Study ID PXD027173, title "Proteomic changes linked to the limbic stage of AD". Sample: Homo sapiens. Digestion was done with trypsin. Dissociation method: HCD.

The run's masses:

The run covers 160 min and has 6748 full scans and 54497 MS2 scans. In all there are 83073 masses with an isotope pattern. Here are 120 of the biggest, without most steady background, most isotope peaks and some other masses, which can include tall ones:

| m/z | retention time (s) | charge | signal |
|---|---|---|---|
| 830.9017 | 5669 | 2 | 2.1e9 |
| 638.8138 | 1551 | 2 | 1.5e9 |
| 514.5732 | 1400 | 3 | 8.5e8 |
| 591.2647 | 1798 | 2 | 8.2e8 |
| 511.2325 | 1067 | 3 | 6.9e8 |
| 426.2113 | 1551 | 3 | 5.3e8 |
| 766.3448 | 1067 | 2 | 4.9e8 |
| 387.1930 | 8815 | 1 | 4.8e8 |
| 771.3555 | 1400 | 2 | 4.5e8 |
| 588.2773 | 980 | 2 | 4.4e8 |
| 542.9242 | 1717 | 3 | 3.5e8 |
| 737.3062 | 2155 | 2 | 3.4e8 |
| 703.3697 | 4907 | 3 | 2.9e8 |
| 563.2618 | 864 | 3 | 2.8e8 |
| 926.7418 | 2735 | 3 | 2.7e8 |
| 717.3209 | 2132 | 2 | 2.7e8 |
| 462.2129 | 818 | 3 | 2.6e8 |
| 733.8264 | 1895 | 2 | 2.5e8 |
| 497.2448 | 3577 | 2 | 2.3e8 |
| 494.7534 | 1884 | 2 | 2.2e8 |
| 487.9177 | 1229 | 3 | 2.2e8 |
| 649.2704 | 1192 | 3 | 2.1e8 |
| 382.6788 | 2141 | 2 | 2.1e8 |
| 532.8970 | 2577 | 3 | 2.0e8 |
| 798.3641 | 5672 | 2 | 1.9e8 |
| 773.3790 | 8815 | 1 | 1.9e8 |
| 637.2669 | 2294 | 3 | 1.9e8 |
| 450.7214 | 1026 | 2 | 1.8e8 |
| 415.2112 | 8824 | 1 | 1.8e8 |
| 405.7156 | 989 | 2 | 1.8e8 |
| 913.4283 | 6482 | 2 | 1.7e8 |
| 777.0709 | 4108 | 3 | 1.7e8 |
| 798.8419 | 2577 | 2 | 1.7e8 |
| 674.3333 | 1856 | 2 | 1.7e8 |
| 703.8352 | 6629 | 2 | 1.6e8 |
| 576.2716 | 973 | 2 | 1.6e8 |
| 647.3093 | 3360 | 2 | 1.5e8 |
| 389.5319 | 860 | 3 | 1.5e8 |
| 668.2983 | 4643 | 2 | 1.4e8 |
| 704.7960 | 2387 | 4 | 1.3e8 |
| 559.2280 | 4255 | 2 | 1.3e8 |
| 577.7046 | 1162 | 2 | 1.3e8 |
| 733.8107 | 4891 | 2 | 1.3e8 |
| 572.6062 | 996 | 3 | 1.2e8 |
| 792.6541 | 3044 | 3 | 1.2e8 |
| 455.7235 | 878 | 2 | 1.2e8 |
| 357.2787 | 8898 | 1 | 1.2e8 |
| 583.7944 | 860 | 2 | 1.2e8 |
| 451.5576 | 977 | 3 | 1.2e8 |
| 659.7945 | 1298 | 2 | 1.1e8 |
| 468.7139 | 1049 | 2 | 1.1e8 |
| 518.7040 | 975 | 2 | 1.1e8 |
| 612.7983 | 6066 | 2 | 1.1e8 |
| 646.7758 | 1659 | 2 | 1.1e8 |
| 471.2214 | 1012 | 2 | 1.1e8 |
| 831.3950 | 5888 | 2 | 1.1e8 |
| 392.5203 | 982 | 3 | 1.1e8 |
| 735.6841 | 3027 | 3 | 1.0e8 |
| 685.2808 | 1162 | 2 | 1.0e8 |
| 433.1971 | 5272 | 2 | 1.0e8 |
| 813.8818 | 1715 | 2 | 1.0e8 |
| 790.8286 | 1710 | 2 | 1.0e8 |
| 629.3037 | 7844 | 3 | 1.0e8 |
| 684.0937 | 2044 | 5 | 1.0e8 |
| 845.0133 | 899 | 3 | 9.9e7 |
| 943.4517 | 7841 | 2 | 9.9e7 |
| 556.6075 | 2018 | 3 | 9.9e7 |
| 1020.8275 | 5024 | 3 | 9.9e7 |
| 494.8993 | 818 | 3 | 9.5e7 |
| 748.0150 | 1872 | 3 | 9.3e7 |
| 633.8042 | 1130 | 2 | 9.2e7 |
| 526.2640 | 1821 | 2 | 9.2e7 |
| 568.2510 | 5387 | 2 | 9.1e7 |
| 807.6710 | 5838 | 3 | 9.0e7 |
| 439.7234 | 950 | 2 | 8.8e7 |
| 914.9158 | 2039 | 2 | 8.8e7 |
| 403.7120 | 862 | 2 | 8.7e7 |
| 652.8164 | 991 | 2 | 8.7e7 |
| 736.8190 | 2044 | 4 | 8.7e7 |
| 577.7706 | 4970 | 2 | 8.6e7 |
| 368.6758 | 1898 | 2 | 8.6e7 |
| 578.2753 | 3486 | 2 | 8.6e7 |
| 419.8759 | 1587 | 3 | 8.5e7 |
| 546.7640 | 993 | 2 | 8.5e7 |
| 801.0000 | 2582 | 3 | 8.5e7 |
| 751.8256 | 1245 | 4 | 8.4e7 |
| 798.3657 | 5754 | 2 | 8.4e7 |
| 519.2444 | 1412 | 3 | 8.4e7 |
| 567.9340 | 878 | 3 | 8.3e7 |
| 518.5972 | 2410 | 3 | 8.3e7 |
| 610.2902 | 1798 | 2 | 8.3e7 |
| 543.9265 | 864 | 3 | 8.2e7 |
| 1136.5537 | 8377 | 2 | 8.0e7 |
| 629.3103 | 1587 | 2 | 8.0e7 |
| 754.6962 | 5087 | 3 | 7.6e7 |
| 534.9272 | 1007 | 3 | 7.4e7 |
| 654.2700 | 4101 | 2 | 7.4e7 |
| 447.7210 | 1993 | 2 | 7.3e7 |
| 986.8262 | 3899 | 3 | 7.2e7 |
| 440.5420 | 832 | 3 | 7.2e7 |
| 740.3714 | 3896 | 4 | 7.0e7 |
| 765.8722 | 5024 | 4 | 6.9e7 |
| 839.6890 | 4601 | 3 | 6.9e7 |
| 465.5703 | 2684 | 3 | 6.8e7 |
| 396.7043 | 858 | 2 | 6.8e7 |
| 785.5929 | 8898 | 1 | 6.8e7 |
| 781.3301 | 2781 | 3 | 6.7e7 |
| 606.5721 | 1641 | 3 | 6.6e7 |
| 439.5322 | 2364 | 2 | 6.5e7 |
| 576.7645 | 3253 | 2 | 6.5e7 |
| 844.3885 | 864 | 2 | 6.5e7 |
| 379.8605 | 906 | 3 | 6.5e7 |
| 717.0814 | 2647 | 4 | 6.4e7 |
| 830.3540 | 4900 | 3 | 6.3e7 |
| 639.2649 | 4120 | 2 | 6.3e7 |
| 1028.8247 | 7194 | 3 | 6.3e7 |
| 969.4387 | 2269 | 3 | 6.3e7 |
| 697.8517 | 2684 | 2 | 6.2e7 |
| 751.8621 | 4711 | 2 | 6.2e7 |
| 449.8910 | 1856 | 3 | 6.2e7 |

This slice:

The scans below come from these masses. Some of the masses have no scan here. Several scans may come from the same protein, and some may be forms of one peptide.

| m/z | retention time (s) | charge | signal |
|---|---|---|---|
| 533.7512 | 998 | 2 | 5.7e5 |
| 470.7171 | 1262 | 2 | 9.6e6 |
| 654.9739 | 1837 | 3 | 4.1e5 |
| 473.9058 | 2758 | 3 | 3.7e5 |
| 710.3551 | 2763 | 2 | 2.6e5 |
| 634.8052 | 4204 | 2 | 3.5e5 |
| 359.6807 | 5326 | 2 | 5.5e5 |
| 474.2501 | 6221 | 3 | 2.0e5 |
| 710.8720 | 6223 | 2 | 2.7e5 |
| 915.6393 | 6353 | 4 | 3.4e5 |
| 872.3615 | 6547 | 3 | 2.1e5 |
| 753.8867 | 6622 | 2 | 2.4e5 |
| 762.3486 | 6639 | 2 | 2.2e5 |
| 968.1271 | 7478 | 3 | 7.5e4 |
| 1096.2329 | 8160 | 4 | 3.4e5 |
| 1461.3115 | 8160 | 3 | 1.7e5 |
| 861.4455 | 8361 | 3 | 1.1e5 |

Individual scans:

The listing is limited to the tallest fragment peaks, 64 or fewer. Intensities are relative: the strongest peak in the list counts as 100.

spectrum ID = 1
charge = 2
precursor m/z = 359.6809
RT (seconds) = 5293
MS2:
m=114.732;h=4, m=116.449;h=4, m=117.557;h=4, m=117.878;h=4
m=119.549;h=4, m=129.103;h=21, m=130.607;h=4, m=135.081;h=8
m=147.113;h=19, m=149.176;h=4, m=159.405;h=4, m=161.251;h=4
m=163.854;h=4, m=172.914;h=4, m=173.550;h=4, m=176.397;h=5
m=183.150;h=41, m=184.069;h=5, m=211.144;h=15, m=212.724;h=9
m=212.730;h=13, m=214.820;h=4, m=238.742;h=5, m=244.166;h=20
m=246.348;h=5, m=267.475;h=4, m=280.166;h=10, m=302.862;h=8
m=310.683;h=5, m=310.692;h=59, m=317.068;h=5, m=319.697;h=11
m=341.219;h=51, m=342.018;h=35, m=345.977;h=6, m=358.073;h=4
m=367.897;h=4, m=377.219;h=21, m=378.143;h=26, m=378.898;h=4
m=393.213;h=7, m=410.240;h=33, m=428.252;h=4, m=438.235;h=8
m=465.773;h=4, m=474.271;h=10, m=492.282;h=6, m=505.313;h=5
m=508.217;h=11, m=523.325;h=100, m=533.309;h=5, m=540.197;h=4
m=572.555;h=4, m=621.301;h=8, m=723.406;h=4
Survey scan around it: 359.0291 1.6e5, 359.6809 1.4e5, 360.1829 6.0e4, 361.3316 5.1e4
Identified fragments: nothing assigned
Candidate: unknown

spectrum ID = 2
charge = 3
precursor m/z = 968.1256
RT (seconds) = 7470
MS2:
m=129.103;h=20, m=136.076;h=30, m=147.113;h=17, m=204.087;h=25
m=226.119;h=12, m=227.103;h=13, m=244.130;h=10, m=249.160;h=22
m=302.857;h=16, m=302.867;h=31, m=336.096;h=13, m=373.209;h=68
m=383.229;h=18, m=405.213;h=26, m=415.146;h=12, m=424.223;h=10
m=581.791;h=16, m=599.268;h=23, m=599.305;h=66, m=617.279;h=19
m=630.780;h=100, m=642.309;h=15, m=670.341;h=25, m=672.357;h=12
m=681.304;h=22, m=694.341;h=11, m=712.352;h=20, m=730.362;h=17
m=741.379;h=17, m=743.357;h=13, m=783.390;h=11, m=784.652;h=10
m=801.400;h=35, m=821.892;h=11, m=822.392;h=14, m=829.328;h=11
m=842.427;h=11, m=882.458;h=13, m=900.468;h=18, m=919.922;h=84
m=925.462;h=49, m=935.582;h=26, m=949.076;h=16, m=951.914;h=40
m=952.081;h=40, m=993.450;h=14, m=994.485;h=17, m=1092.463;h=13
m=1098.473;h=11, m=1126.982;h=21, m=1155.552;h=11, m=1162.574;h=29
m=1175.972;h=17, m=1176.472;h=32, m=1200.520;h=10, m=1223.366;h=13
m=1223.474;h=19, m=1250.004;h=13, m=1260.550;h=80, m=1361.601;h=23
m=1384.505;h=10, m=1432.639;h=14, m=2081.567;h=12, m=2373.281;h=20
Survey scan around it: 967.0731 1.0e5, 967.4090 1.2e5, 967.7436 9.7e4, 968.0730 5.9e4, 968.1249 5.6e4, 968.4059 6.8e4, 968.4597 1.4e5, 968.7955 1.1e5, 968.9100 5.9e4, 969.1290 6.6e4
Identified fragments:
630.780: y(12)++
1260.550: y(12)
373.209: y(3)
599.305: y(5)
925.462: y(9)
801.400: b(8)
1162.574: y(12)-H3PO4
670.341: y(6)
1361.601: y(13)
599.268: b(6)-H2O
681.304: y(13)++
129.103: y(1)-H2O
712.352: b(7)-H2O
617.279: b(6)
383.229: int(PLAT)
900.468: b(9)
994.485: y(10)-H3PO4
730.362: b(7)
741.379: y(7)
147.113: y(1)
581.791: y(12)-H3PO4++
1432.639: y(14)
993.450: y(20)-NH3++
822.392: y(16)++ isotope
882.458: b(9)-H2O
1092.463: y(10)
227.103: int(PE)
336.096: int(PAS[+79.9663])
226.119: int(VGS-H2O)
415.146: b(4)-H2O
821.892: y(16)++
1155.552: b(12)-H2O
783.390: b(8)-H2O
244.130: int(VGS)
Candidate: EDSTLALAVGSESPLATPAS[+79.9663]PSAAPEPEK, high

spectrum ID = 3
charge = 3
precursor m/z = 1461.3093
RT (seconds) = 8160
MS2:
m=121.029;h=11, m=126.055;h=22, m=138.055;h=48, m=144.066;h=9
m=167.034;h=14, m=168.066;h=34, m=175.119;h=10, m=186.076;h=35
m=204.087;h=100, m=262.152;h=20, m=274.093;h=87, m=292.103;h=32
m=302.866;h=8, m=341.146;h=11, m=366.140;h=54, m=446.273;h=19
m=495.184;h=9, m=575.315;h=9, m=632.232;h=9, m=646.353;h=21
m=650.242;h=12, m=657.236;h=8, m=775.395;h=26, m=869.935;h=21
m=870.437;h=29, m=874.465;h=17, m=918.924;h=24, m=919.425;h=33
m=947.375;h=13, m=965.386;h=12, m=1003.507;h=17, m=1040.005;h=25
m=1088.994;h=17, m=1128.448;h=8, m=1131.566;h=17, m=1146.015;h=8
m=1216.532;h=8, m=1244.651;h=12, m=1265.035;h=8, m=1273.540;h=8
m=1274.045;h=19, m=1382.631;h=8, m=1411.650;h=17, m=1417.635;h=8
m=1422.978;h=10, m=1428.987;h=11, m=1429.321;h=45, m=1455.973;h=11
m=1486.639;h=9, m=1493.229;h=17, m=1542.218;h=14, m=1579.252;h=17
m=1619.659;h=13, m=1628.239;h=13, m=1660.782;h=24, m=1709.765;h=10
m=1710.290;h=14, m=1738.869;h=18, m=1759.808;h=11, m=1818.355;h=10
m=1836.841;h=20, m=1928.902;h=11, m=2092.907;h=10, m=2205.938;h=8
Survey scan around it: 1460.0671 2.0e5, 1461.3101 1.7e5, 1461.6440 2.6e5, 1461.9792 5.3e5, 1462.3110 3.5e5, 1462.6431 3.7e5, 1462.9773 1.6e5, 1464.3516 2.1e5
Identified fragments:
919.425: y(16)++ isotope
870.437: y(16)-H3PO4++ isotope
775.395: y(7)
1040.005: y(19)-H3PO4++
918.924: y(16)++
646.353: y(6)
869.935: y(16)-H3PO4++
262.152: y(2)
1836.841: y(16)
446.273: y(4)
1274.045: b(23)++ isotope
1738.869: y(16)-H3PO4
1088.994: y(19)++
874.465: y(8)
1411.650: y(12)
1131.566: y(10)
1003.507: y(9)
947.375: b(10)-H2O
1619.659: b(15)
965.386: b(10)
1244.651: y(11)
650.242: b(7)
341.146: int(PQD)
175.119: y(1)
632.232: b(7)-H2O
575.315: y(5)
2205.938: b(20)
1265.035: b(23)-NH3++
1146.015: y(20)++
1273.540: b(23)++
1128.448: b(11)
Candidate: GDEGAGYTDVYGDYRPLFDNPQDPDNVS[+79.9663]LQEVEAEALSR, fairly high

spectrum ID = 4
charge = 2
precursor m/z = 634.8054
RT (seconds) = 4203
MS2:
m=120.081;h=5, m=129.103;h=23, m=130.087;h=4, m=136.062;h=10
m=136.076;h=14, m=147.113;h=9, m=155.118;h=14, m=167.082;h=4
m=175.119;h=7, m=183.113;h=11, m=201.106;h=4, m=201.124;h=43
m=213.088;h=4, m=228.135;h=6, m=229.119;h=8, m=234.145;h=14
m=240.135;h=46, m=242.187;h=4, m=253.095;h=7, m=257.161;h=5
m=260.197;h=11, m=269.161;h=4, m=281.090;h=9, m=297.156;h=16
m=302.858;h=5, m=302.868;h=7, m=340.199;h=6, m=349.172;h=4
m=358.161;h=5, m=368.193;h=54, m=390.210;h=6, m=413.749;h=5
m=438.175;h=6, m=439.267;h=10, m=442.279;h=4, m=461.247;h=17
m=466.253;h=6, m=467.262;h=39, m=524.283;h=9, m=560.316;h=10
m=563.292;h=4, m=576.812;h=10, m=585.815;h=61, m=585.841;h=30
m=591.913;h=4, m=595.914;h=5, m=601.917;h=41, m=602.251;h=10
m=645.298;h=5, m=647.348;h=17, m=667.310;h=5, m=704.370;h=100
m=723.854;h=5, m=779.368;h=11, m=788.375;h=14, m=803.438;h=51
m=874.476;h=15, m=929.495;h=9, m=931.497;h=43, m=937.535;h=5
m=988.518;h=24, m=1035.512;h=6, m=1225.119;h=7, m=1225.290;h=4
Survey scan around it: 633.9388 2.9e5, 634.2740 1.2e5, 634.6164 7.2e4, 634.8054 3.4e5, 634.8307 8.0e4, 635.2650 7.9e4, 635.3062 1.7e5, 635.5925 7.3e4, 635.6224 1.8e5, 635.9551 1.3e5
Identified fragments:
704.370: y(8)
585.815: p-H3PO4++
368.193: b(5)-H3PO4
803.438: y(9)
240.135: b(3)-H3PO4
931.497: y(11)
467.262: b(6)-H3PO4
988.518: y(12)
647.348: y(7)
461.247: y(5)
297.156: b(4)-H3PO4
874.476: y(10)
183.113: b(2)-H3PO4
560.316: y(6)
281.090: b(2)
524.283: b(7)-H3PO4
175.119: y(1)
253.095: a(2)
390.210: y(4)
228.135: int(LGG)
466.253: y(11)++
Candidate: S[+79.9663]LGGAVGSVASGAR, high

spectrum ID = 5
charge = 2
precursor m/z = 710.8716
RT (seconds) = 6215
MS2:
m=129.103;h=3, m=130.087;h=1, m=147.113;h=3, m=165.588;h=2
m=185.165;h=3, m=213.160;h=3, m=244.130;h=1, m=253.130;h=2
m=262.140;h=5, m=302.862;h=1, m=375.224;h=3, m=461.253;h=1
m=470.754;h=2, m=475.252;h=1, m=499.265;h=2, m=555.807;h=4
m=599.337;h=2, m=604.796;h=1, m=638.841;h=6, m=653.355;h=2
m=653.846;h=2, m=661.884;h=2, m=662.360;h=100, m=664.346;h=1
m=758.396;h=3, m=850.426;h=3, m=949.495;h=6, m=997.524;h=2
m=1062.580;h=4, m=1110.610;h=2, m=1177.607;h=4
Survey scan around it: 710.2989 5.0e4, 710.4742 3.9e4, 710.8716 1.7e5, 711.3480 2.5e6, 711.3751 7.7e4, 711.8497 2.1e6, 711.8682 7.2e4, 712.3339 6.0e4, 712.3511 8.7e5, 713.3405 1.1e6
Identified fragments:
555.807: y(11)-H3PO4++
185.165: a(2)
213.160: b(2)
758.396: y(7)
661.884: p-H3PO4++
997.524: y(10)-H3PO4
1110.610: y(11)-H3PO4
499.265: y(10)-H3PO4++
253.130: y(2)
470.754: y(9)-H3PO4++
604.796: y(11)++
Candidate: LVIGS[+79.9663]LPAHLSPH, fairly high

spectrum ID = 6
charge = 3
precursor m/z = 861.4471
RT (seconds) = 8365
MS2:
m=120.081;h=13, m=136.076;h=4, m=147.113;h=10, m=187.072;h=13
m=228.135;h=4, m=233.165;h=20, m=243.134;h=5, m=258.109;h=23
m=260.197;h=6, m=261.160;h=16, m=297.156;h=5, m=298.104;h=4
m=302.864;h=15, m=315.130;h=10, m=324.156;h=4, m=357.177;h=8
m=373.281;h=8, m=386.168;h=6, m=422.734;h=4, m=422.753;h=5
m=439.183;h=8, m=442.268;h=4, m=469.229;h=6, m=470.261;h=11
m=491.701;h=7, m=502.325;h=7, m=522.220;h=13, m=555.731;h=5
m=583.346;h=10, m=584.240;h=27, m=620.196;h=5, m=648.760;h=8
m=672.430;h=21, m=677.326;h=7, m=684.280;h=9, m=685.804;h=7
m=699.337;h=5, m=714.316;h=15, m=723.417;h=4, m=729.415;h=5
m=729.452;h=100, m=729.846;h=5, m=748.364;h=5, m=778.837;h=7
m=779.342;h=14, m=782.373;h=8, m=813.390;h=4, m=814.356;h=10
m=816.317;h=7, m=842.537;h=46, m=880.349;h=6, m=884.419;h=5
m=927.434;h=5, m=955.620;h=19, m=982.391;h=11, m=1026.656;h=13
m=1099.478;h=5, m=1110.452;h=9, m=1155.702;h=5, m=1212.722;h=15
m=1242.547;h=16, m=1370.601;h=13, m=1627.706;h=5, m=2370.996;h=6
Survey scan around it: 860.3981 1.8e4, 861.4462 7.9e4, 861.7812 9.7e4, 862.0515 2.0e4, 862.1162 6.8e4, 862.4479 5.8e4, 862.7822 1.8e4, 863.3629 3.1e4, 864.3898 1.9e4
Identified fragments:
729.452: y(7)
842.537: y(8)
258.109: int(GEA)
672.430: y(6)
233.165: a(2)
955.620: y(9)
261.160: b(2)
1242.547: b(11)
1212.722: y(12)
120.081: imm. F
187.072: int(GE)
1026.656: y(10)
1370.601: b(12)
315.130: int(QGE)
147.113: y(1)
357.177: int(GGLE)
782.373: b(7)-H3PO4
373.281: y(3)
439.183: int(PPED)
502.325: y(4)
880.349: b(7)
260.197: y(2)
386.168: int(AQGE)
1627.706: b(15)
297.156: int(PAQ)
1155.702: y(11)
699.337: b(6)
620.196: int(PPEDT[+79.9663])
243.134: int(LE)
324.156: int(PPE)
228.135: int(LGG)
Candidate: FLPPEDT[+79.9663]PPPAQGEALLGGLELIK, high

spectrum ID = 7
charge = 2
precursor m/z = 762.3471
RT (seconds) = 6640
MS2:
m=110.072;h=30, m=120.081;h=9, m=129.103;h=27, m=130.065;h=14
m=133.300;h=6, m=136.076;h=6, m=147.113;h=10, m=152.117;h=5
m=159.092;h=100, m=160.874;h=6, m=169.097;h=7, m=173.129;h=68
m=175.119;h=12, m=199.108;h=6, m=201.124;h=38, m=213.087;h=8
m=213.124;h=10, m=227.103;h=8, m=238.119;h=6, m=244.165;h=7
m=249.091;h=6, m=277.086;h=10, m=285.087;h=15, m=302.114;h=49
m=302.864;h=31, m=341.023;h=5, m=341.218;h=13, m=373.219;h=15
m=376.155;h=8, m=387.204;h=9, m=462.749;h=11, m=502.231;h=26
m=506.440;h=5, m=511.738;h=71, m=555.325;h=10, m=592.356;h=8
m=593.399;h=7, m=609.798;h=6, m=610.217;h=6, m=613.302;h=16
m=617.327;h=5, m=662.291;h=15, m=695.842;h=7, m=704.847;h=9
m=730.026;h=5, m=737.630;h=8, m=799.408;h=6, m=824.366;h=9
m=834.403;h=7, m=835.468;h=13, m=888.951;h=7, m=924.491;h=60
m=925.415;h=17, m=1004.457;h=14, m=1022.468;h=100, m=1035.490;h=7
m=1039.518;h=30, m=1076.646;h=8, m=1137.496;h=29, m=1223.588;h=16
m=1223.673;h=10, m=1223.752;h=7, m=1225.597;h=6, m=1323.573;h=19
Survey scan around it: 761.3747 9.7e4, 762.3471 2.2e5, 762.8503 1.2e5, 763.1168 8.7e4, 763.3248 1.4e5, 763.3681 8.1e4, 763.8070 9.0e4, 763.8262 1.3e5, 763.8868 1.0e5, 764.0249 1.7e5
Identified fragments:
1022.468: y(9)
159.092: imm. W
511.738: y(9)++
173.129: a(2)
924.491: y(9)-H3PO4
302.114: int(WD)
201.124: b(2)
1039.518: y(10)-H3PO4
1137.496: y(10)
502.231: b(4)
1323.573: y(11)
925.415: y(8)
613.302: y(11)-H3PO4++
373.219: y(3)
662.291: y(11)++
1004.457: y(9)-H2O
175.119: y(1)
462.749: y(9)-H3PO4++
555.325: y(5)-H3PO4
387.204: b(3)
824.366: y(7)
213.087: int(DP)
1225.597: y(11)-H3PO4
199.108: int(PT)
Candidate: SLWDPTGNLS[+79.9663]PTR, high

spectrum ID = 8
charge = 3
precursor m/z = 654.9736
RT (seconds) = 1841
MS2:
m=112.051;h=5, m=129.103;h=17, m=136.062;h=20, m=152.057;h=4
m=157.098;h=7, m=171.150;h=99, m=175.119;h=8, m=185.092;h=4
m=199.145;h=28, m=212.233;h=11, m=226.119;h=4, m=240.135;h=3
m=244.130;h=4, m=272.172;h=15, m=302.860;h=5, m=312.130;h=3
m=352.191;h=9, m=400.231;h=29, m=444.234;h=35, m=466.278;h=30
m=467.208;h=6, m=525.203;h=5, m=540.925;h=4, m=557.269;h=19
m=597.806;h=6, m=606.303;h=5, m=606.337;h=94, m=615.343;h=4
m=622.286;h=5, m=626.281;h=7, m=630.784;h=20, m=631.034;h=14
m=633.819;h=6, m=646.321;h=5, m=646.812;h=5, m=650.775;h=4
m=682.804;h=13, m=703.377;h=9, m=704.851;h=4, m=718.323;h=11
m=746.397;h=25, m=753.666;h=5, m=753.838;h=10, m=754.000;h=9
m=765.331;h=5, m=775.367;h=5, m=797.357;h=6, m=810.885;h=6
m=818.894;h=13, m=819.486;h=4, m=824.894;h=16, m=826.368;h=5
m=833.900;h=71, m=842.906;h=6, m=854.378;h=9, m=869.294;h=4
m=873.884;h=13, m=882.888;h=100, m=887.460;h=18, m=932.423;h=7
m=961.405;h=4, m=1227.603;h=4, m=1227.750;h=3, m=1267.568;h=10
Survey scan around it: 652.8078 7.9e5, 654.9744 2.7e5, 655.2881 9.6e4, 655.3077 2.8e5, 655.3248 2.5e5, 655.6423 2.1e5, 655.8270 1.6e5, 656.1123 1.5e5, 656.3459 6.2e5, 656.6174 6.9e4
Identified fragments:
882.888: y(18)++
171.150: a(2)
833.900: y(18)-H3PO4++
400.231: y(3)
199.145: b(2)
129.103: int(VG-CO)
682.804: y(12)++
873.884: y(18)-H2O++
718.323: y(13)++
753.838: y(14)++
854.378: y(17)++
175.119: y(1)
932.423: y(19)++
157.098: int(VG)
633.819: y(12)-H3PO4++
797.357: y(15)++
765.331: y(6)
185.092: int(PS)
704.851: y(14)-H3PO4++
226.119: int(PQ)
Candidate: VVGGGSAAGEGEARPST[+79.9663]PQR, medium / VVGGGSAAGEGEARPS[+79.9663]TPQR, very low

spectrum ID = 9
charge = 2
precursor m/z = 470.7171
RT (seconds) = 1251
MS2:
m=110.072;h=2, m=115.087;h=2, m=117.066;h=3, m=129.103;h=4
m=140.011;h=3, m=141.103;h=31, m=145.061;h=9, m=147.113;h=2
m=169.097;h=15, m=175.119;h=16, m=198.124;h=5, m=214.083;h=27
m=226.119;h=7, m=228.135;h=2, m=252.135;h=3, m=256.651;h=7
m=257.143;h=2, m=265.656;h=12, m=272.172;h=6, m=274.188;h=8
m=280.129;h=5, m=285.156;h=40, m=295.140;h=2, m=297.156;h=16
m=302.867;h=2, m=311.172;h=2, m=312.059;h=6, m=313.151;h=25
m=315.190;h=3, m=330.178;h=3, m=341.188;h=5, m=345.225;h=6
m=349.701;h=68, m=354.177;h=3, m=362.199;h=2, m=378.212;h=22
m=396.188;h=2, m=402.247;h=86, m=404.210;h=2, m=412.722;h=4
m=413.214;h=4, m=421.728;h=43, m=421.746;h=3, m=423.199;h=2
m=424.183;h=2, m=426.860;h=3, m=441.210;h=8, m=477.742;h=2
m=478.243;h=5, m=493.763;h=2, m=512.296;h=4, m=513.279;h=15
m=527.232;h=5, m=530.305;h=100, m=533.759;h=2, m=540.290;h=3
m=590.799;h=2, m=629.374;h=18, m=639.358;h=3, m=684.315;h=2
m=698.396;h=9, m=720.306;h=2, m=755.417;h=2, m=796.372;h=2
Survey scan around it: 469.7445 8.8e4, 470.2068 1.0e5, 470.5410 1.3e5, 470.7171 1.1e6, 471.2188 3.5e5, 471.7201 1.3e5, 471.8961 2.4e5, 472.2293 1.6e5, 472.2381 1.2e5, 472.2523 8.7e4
Identified fragments:
530.305: y(5)
402.247: y(4)
349.701: y(7)-H3PO4++
421.728: p-H3PO4++
285.156: int(VQG)
214.083: b(3)-H3PO4
313.151: b(4)-H3PO4
378.212: y(8)-H3PO4++
629.374: y(6)
175.119: y(1)
513.279: y(5)-NH3
265.656: y(5)++
698.396: y(7)-H3PO4
145.061: b(2)
274.188: y(2)
441.210: b(5)-H3PO4
312.059: b(3)
345.225: y(3)
117.066: a(2)
315.190: y(6)++
755.417: y(8)-H3PO4
796.372: y(7)
257.143: y(5)-NH3++
228.135: int(VQ)
Candidate: SGS[+79.9663]VQGAVR, high

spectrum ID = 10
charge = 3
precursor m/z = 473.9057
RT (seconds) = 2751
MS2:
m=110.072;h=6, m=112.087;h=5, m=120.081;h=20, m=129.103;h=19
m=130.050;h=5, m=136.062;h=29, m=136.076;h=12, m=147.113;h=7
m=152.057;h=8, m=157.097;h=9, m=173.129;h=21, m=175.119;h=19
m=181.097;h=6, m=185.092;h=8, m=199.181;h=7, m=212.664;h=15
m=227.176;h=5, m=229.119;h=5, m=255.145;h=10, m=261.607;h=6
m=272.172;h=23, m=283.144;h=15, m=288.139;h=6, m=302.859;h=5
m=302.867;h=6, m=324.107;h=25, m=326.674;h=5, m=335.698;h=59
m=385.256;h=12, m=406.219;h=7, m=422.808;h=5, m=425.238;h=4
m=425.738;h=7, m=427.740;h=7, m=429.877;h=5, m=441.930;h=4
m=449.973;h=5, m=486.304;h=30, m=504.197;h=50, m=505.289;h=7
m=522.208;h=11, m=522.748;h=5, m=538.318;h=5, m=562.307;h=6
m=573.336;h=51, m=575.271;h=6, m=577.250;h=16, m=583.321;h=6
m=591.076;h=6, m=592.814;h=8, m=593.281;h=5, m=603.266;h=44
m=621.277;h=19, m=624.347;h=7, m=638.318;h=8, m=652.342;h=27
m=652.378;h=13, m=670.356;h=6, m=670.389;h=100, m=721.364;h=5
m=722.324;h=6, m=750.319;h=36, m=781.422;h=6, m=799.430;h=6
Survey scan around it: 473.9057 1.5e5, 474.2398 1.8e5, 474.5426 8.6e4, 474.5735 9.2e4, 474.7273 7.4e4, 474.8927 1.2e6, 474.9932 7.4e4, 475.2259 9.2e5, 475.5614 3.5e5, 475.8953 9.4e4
Identified fragments:
670.389: y(6)
335.698: y(6)++
573.336: y(5)
504.197: b(4)-H2O
603.266: b(5)-H2O
750.319: b(6)
486.304: y(4)
652.342: b(6)-H3PO4
324.107: b(2)
272.172: y(2)
621.277: b(5)
175.119: y(1)
652.378: y(6)-H2O
385.256: y(3)
522.208: b(4)
255.145: y(2)-NH3
157.097: int(PS-CO)
185.092: int(PS)
722.324: a(6)
781.422: y(7)-H2O
583.321: y(11)-H3PO4++
261.607: b(4)++
799.430: y(7)
229.119: int(VE)
593.281: a(5)
326.674: b(6)-H3PO4++
112.087: imm. R-NH3
Candidate: RS[+79.9663]PTVEPSTLPR, high

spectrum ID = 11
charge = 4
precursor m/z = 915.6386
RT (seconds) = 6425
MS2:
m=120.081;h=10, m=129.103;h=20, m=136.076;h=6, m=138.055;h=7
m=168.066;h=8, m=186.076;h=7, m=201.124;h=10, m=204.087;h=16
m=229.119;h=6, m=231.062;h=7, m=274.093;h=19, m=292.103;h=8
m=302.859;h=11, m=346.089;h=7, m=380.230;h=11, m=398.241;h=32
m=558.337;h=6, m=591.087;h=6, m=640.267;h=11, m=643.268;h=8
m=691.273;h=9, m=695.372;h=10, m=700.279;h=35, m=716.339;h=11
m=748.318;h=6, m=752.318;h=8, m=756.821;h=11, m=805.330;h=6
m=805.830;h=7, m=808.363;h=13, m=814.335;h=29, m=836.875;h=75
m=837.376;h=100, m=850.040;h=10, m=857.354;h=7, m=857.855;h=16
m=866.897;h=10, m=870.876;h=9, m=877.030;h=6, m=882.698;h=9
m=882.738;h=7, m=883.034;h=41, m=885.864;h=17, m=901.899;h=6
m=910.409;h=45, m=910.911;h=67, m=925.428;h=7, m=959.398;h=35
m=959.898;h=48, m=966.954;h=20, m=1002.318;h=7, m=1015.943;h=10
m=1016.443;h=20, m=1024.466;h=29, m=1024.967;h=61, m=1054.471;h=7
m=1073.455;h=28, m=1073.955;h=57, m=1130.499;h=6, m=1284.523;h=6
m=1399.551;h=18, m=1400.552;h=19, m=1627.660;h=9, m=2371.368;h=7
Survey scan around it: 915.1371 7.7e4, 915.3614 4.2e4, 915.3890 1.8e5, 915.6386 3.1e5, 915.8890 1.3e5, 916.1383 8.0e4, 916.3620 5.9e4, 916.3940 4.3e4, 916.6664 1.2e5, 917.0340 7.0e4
Identified fragments: nothing assigned
Candidate: unknown

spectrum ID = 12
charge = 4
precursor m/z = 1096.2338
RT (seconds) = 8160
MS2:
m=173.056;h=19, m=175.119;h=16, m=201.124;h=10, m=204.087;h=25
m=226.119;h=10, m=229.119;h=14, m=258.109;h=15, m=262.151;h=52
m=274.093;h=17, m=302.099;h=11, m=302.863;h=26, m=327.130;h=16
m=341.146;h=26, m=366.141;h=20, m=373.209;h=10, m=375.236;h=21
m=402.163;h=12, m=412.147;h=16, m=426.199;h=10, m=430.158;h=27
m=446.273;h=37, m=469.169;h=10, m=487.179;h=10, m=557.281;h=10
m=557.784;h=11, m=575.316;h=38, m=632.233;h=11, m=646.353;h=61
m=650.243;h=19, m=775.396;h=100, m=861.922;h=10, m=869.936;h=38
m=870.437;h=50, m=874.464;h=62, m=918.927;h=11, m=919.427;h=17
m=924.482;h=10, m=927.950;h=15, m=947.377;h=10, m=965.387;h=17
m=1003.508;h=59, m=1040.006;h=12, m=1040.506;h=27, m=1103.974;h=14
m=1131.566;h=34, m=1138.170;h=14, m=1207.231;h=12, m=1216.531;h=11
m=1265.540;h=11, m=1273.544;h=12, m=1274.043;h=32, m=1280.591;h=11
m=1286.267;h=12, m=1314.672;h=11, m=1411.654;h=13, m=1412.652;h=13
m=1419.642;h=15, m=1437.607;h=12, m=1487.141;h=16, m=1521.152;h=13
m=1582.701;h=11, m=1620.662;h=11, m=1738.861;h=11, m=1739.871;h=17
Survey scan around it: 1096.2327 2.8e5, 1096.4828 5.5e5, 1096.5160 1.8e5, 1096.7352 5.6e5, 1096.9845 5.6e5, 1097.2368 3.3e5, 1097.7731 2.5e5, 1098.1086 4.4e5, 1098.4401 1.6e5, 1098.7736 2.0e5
The same neutral mass as scan 3, in a different charge state and at about the same time. Recurring here: scan 3's y(5), y(6), y(7), y(8), y(9), y(10), y(12) and y(16)++.
Identified fragments:
775.396: y(7)
874.464: y(8)
646.353: y(6)
1003.508: y(9)
262.151: y(2)
870.437: y(16)-H3PO4++ isotope
575.316: y(5)
869.936: y(16)-H3PO4++
446.273: y(4)
1131.566: y(10)
1274.043: b(23)++ isotope
1040.506: y(19)-H3PO4++ isotope
430.158: b(5)
341.146: int(PQD)
375.236: y(3)
650.243: b(7)
173.056: b(2)
965.387: b(10)
1739.871: y(16)-H3PO4 isotope
919.427: y(16)++ isotope
175.119: y(1)
412.147: b(5)-H2O
327.130: int(DNP)
258.109: int(QE)
229.119: int(EV)
1412.652: y(12) isotope
1411.654: y(12)
1273.544: b(23)++
1040.006: y(19)-H3PO4++
402.163: a(5)
1738.861: y(16)-H3PO4
632.233: b(7)-H2O
302.099: b(3)
918.927: y(16)++
557.784: y(10)-H2O++ isotope
947.377: b(10)-H2O
426.199: int(PDNV)
487.179: b(6)
226.119: int(PQ)
469.169: b(6)-H2O
557.281: y(10)-H2O++
201.124: int(LS)
Candidate: GDEGAGYTDVYGDYRPLFDNPQDPDNVS[+79.9663]LQEVEAEALSR, high

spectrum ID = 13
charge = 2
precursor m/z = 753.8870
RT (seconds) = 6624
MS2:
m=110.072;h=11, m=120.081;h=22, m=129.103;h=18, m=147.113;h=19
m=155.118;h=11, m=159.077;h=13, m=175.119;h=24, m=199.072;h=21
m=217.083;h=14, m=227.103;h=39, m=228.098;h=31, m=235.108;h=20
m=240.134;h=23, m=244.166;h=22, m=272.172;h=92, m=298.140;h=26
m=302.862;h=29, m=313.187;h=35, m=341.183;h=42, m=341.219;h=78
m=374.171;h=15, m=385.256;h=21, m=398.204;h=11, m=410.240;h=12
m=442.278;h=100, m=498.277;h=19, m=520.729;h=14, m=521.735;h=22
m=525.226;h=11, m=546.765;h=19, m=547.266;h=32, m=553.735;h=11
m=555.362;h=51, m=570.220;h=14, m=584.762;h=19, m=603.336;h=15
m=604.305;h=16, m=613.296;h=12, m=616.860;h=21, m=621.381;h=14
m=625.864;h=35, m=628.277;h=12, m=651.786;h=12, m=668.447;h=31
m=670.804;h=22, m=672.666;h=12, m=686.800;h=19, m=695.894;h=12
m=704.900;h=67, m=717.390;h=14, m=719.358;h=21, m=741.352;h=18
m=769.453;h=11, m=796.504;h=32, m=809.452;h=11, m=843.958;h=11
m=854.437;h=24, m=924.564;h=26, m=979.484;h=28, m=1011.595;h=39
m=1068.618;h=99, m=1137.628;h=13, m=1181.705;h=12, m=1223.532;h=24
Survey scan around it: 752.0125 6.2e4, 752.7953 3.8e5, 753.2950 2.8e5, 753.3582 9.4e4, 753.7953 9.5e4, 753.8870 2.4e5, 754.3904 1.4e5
Identified fragments:
442.278: y(4)
1068.618: y(10)
272.172: y(2)
704.900: p-H3PO4++
555.362: y(5)
341.183: b(4)-H3PO4
1011.595: y(9)
625.864: y(12)-H3PO4++
796.504: y(7)
668.447: y(6)
228.098: b(3)-H3PO4
924.564: y(8)
175.119: y(1)
854.437: b(9)-H3PO4
385.256: y(3)
741.352: b(8)-H3PO4
1137.628: b(12)-H3PO4
159.077: b(2)
1181.705: y(11)
613.296: b(7)-H3PO4
398.204: b(5)-H3PO4
Candidate: SAS[+79.9663]LGSQQLLGLPR, fairly high

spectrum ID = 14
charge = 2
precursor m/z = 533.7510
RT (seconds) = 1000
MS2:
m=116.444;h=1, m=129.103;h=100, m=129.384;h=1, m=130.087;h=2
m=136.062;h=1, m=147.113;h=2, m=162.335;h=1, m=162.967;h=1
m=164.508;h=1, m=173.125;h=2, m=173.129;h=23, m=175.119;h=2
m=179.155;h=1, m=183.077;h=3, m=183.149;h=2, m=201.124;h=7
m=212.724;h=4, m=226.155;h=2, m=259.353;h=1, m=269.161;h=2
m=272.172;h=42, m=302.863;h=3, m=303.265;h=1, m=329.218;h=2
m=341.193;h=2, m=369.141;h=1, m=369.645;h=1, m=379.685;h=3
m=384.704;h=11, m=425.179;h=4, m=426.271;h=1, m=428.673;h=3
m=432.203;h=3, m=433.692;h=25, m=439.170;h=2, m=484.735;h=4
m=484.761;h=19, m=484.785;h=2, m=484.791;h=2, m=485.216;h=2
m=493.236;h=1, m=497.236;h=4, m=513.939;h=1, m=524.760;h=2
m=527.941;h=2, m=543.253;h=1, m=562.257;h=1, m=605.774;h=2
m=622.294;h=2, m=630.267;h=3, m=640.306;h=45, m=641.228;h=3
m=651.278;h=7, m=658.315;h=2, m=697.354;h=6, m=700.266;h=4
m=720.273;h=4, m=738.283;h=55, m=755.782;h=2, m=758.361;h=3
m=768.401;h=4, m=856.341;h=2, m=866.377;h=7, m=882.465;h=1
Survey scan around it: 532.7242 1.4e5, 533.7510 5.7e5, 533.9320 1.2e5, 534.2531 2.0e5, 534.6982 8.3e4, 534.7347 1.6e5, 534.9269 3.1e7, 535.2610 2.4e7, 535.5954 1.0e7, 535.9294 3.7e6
Identified fragments:
738.283: y(6)
640.306: y(6)-H3PO4
272.172: y(2)
433.692: y(7)++
173.129: a(2)
484.761: p-H3PO4++
384.704: y(7)-H3PO4++
866.377: y(7)
201.124: b(2)
697.354: b(7)-H3PO4
768.401: y(7)-H3PO4
720.273: y(6)-H2O
425.179: y(7)-NH3++
641.228: y(5)
175.119: y(1)
439.170: y(3)
226.155: int(KP)
329.218: b(3)
341.193: y(3)-H3PO4
369.645: y(6)++
543.253: y(5)-H3PO4
426.271: b(4)
Candidate: SIKPSDS[+79.9663]PR, high

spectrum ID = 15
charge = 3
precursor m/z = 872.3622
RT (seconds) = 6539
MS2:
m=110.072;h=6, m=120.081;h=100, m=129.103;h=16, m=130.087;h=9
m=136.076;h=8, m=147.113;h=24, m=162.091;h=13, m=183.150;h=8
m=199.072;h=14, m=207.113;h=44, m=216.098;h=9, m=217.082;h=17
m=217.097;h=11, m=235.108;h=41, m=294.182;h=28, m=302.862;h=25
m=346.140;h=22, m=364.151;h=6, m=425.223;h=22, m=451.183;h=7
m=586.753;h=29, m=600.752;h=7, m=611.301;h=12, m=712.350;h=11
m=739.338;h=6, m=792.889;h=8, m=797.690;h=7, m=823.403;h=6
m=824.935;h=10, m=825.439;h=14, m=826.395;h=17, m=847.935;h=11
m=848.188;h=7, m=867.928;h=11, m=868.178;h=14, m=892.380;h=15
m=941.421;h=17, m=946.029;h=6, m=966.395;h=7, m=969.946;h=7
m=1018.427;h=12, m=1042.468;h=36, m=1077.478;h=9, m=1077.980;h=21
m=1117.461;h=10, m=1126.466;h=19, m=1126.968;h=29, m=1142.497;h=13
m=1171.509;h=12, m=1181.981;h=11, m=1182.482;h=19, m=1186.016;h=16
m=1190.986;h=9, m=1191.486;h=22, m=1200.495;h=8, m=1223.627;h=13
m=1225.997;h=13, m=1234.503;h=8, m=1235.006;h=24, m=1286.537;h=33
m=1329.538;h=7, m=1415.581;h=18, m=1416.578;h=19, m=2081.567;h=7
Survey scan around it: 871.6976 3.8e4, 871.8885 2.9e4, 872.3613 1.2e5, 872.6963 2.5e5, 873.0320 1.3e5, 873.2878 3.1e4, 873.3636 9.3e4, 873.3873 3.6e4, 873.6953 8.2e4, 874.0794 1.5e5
Identified fragments:
120.081: imm. F
207.113: a(2)
235.108: b(2)
1042.468: y(8)
1286.537: y(10)
1126.968: y(18)++ isotope
294.182: y(2)
147.113: y(1)
1191.486: y(19)++ isotope
346.140: b(3)-H2O
425.223: y(3)
1077.980: y(18)-H3PO4++ isotope
1416.578: y(11) isotope
1182.482: b(10)-H2O
1126.466: y(18)++
1415.581: y(11)
941.421: y(7)
826.395: y(6)
217.082: int(SE)
129.103: y(1)-H2O
892.380: b(8)-H3PO4
199.072: int(SE-H2O)
1018.427: y(16)++
1171.509: y(9)
611.301: y(4)
1181.981: y(19)-H2O++
217.097: b(2)-H2O
712.350: y(5)
1117.461: y(18)-H2O++
216.098: int(NT)
130.087: y(1)-NH3
1190.986: y(19)++
1077.478: y(18)-H3PO4++
1234.503: y(20)++
1200.495: b(10)
966.395: y(15)-NH3++
451.183: b(4)
600.752: b(10)++
1329.538: b(11)
364.151: b(3)
Candidate: FSESESRS[+79.9663]PLEDETDNTWMFK, medium / FSESES[+79.9663]RSPLEDETDNTWMFK, very low

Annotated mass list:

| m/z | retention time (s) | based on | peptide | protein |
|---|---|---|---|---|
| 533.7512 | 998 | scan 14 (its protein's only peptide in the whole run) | SIKPSDS[+79.9663]PR | ZNF592 (rests on one peptide) |
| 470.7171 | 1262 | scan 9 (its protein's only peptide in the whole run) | SGS[+79.9663]VQGAVR | ATP2B3 (or a close relative) (rests on one peptide) |
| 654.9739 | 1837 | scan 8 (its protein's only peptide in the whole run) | VVGGGSAAGEGEARPST[+79.9663]PQR (site uncertain) | XKR4 (rests on one peptide) |
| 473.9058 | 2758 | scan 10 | RS[+79.9663]PTVEPSTLPR | KIAA1671 |
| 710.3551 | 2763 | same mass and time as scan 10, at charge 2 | RS[+79.9663]PTVEPSTLPR | KIAA1671 |
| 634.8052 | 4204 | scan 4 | S[+79.9663]LGGAVGSVASGAR | ZNRF2 |
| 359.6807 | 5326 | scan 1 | unknown | - |
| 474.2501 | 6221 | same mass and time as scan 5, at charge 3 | LVIGS[+79.9663]LPAHLSPH | ZNRF2 |
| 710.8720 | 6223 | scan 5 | LVIGS[+79.9663]LPAHLSPH | ZNRF2 |
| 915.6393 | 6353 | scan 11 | unknown | - |
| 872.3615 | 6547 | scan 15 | FSESESRS[+79.9663]PLEDETDNTWMFK (site uncertain) | KIAA1671 |
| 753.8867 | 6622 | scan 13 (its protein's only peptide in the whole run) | SAS[+79.9663]LGSQQLLGLPR | UNC5B (rests on one peptide) |
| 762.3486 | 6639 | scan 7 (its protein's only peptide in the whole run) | SLWDPTGNLS[+79.9663]PTR | GABRB2 (rests on one peptide) |
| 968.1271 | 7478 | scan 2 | EDSTLALAVGSESPLATPAS[+79.9663]PSAAPEPEK | KIAA1671 |
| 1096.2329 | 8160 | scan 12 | GDEGAGYTDVYGDYRPLFDNPQDPDNVS[+79.9663]LQEVEAEALSR | ABCA2 |
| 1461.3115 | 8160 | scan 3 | GDEGAGYTDVYGDYRPLFDNPQDPDNVS[+79.9663]LQEVEAEALSR | ABCA2 |
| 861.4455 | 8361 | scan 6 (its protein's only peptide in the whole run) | FLPPEDT[+79.9663]PPPAQGEALLGGLELIK | NOS1AP (rests on one peptide) |

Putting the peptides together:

- Scans 2, 10 and 15: 3 peptides of Uncharacterized protein KIAA1671 (KIAA1671, Q9BY89). These scans cover residues 446-474, 1223-1234 and 1668-1688 of its 1806 residues.
- Scans 4 and 5: 2 peptides of E3 ubiquitin-protein ligase ZNRF2 (ZNRF2, Q8NHG8). These scans cover residues 82-95 and 141-153 of its 242 residues.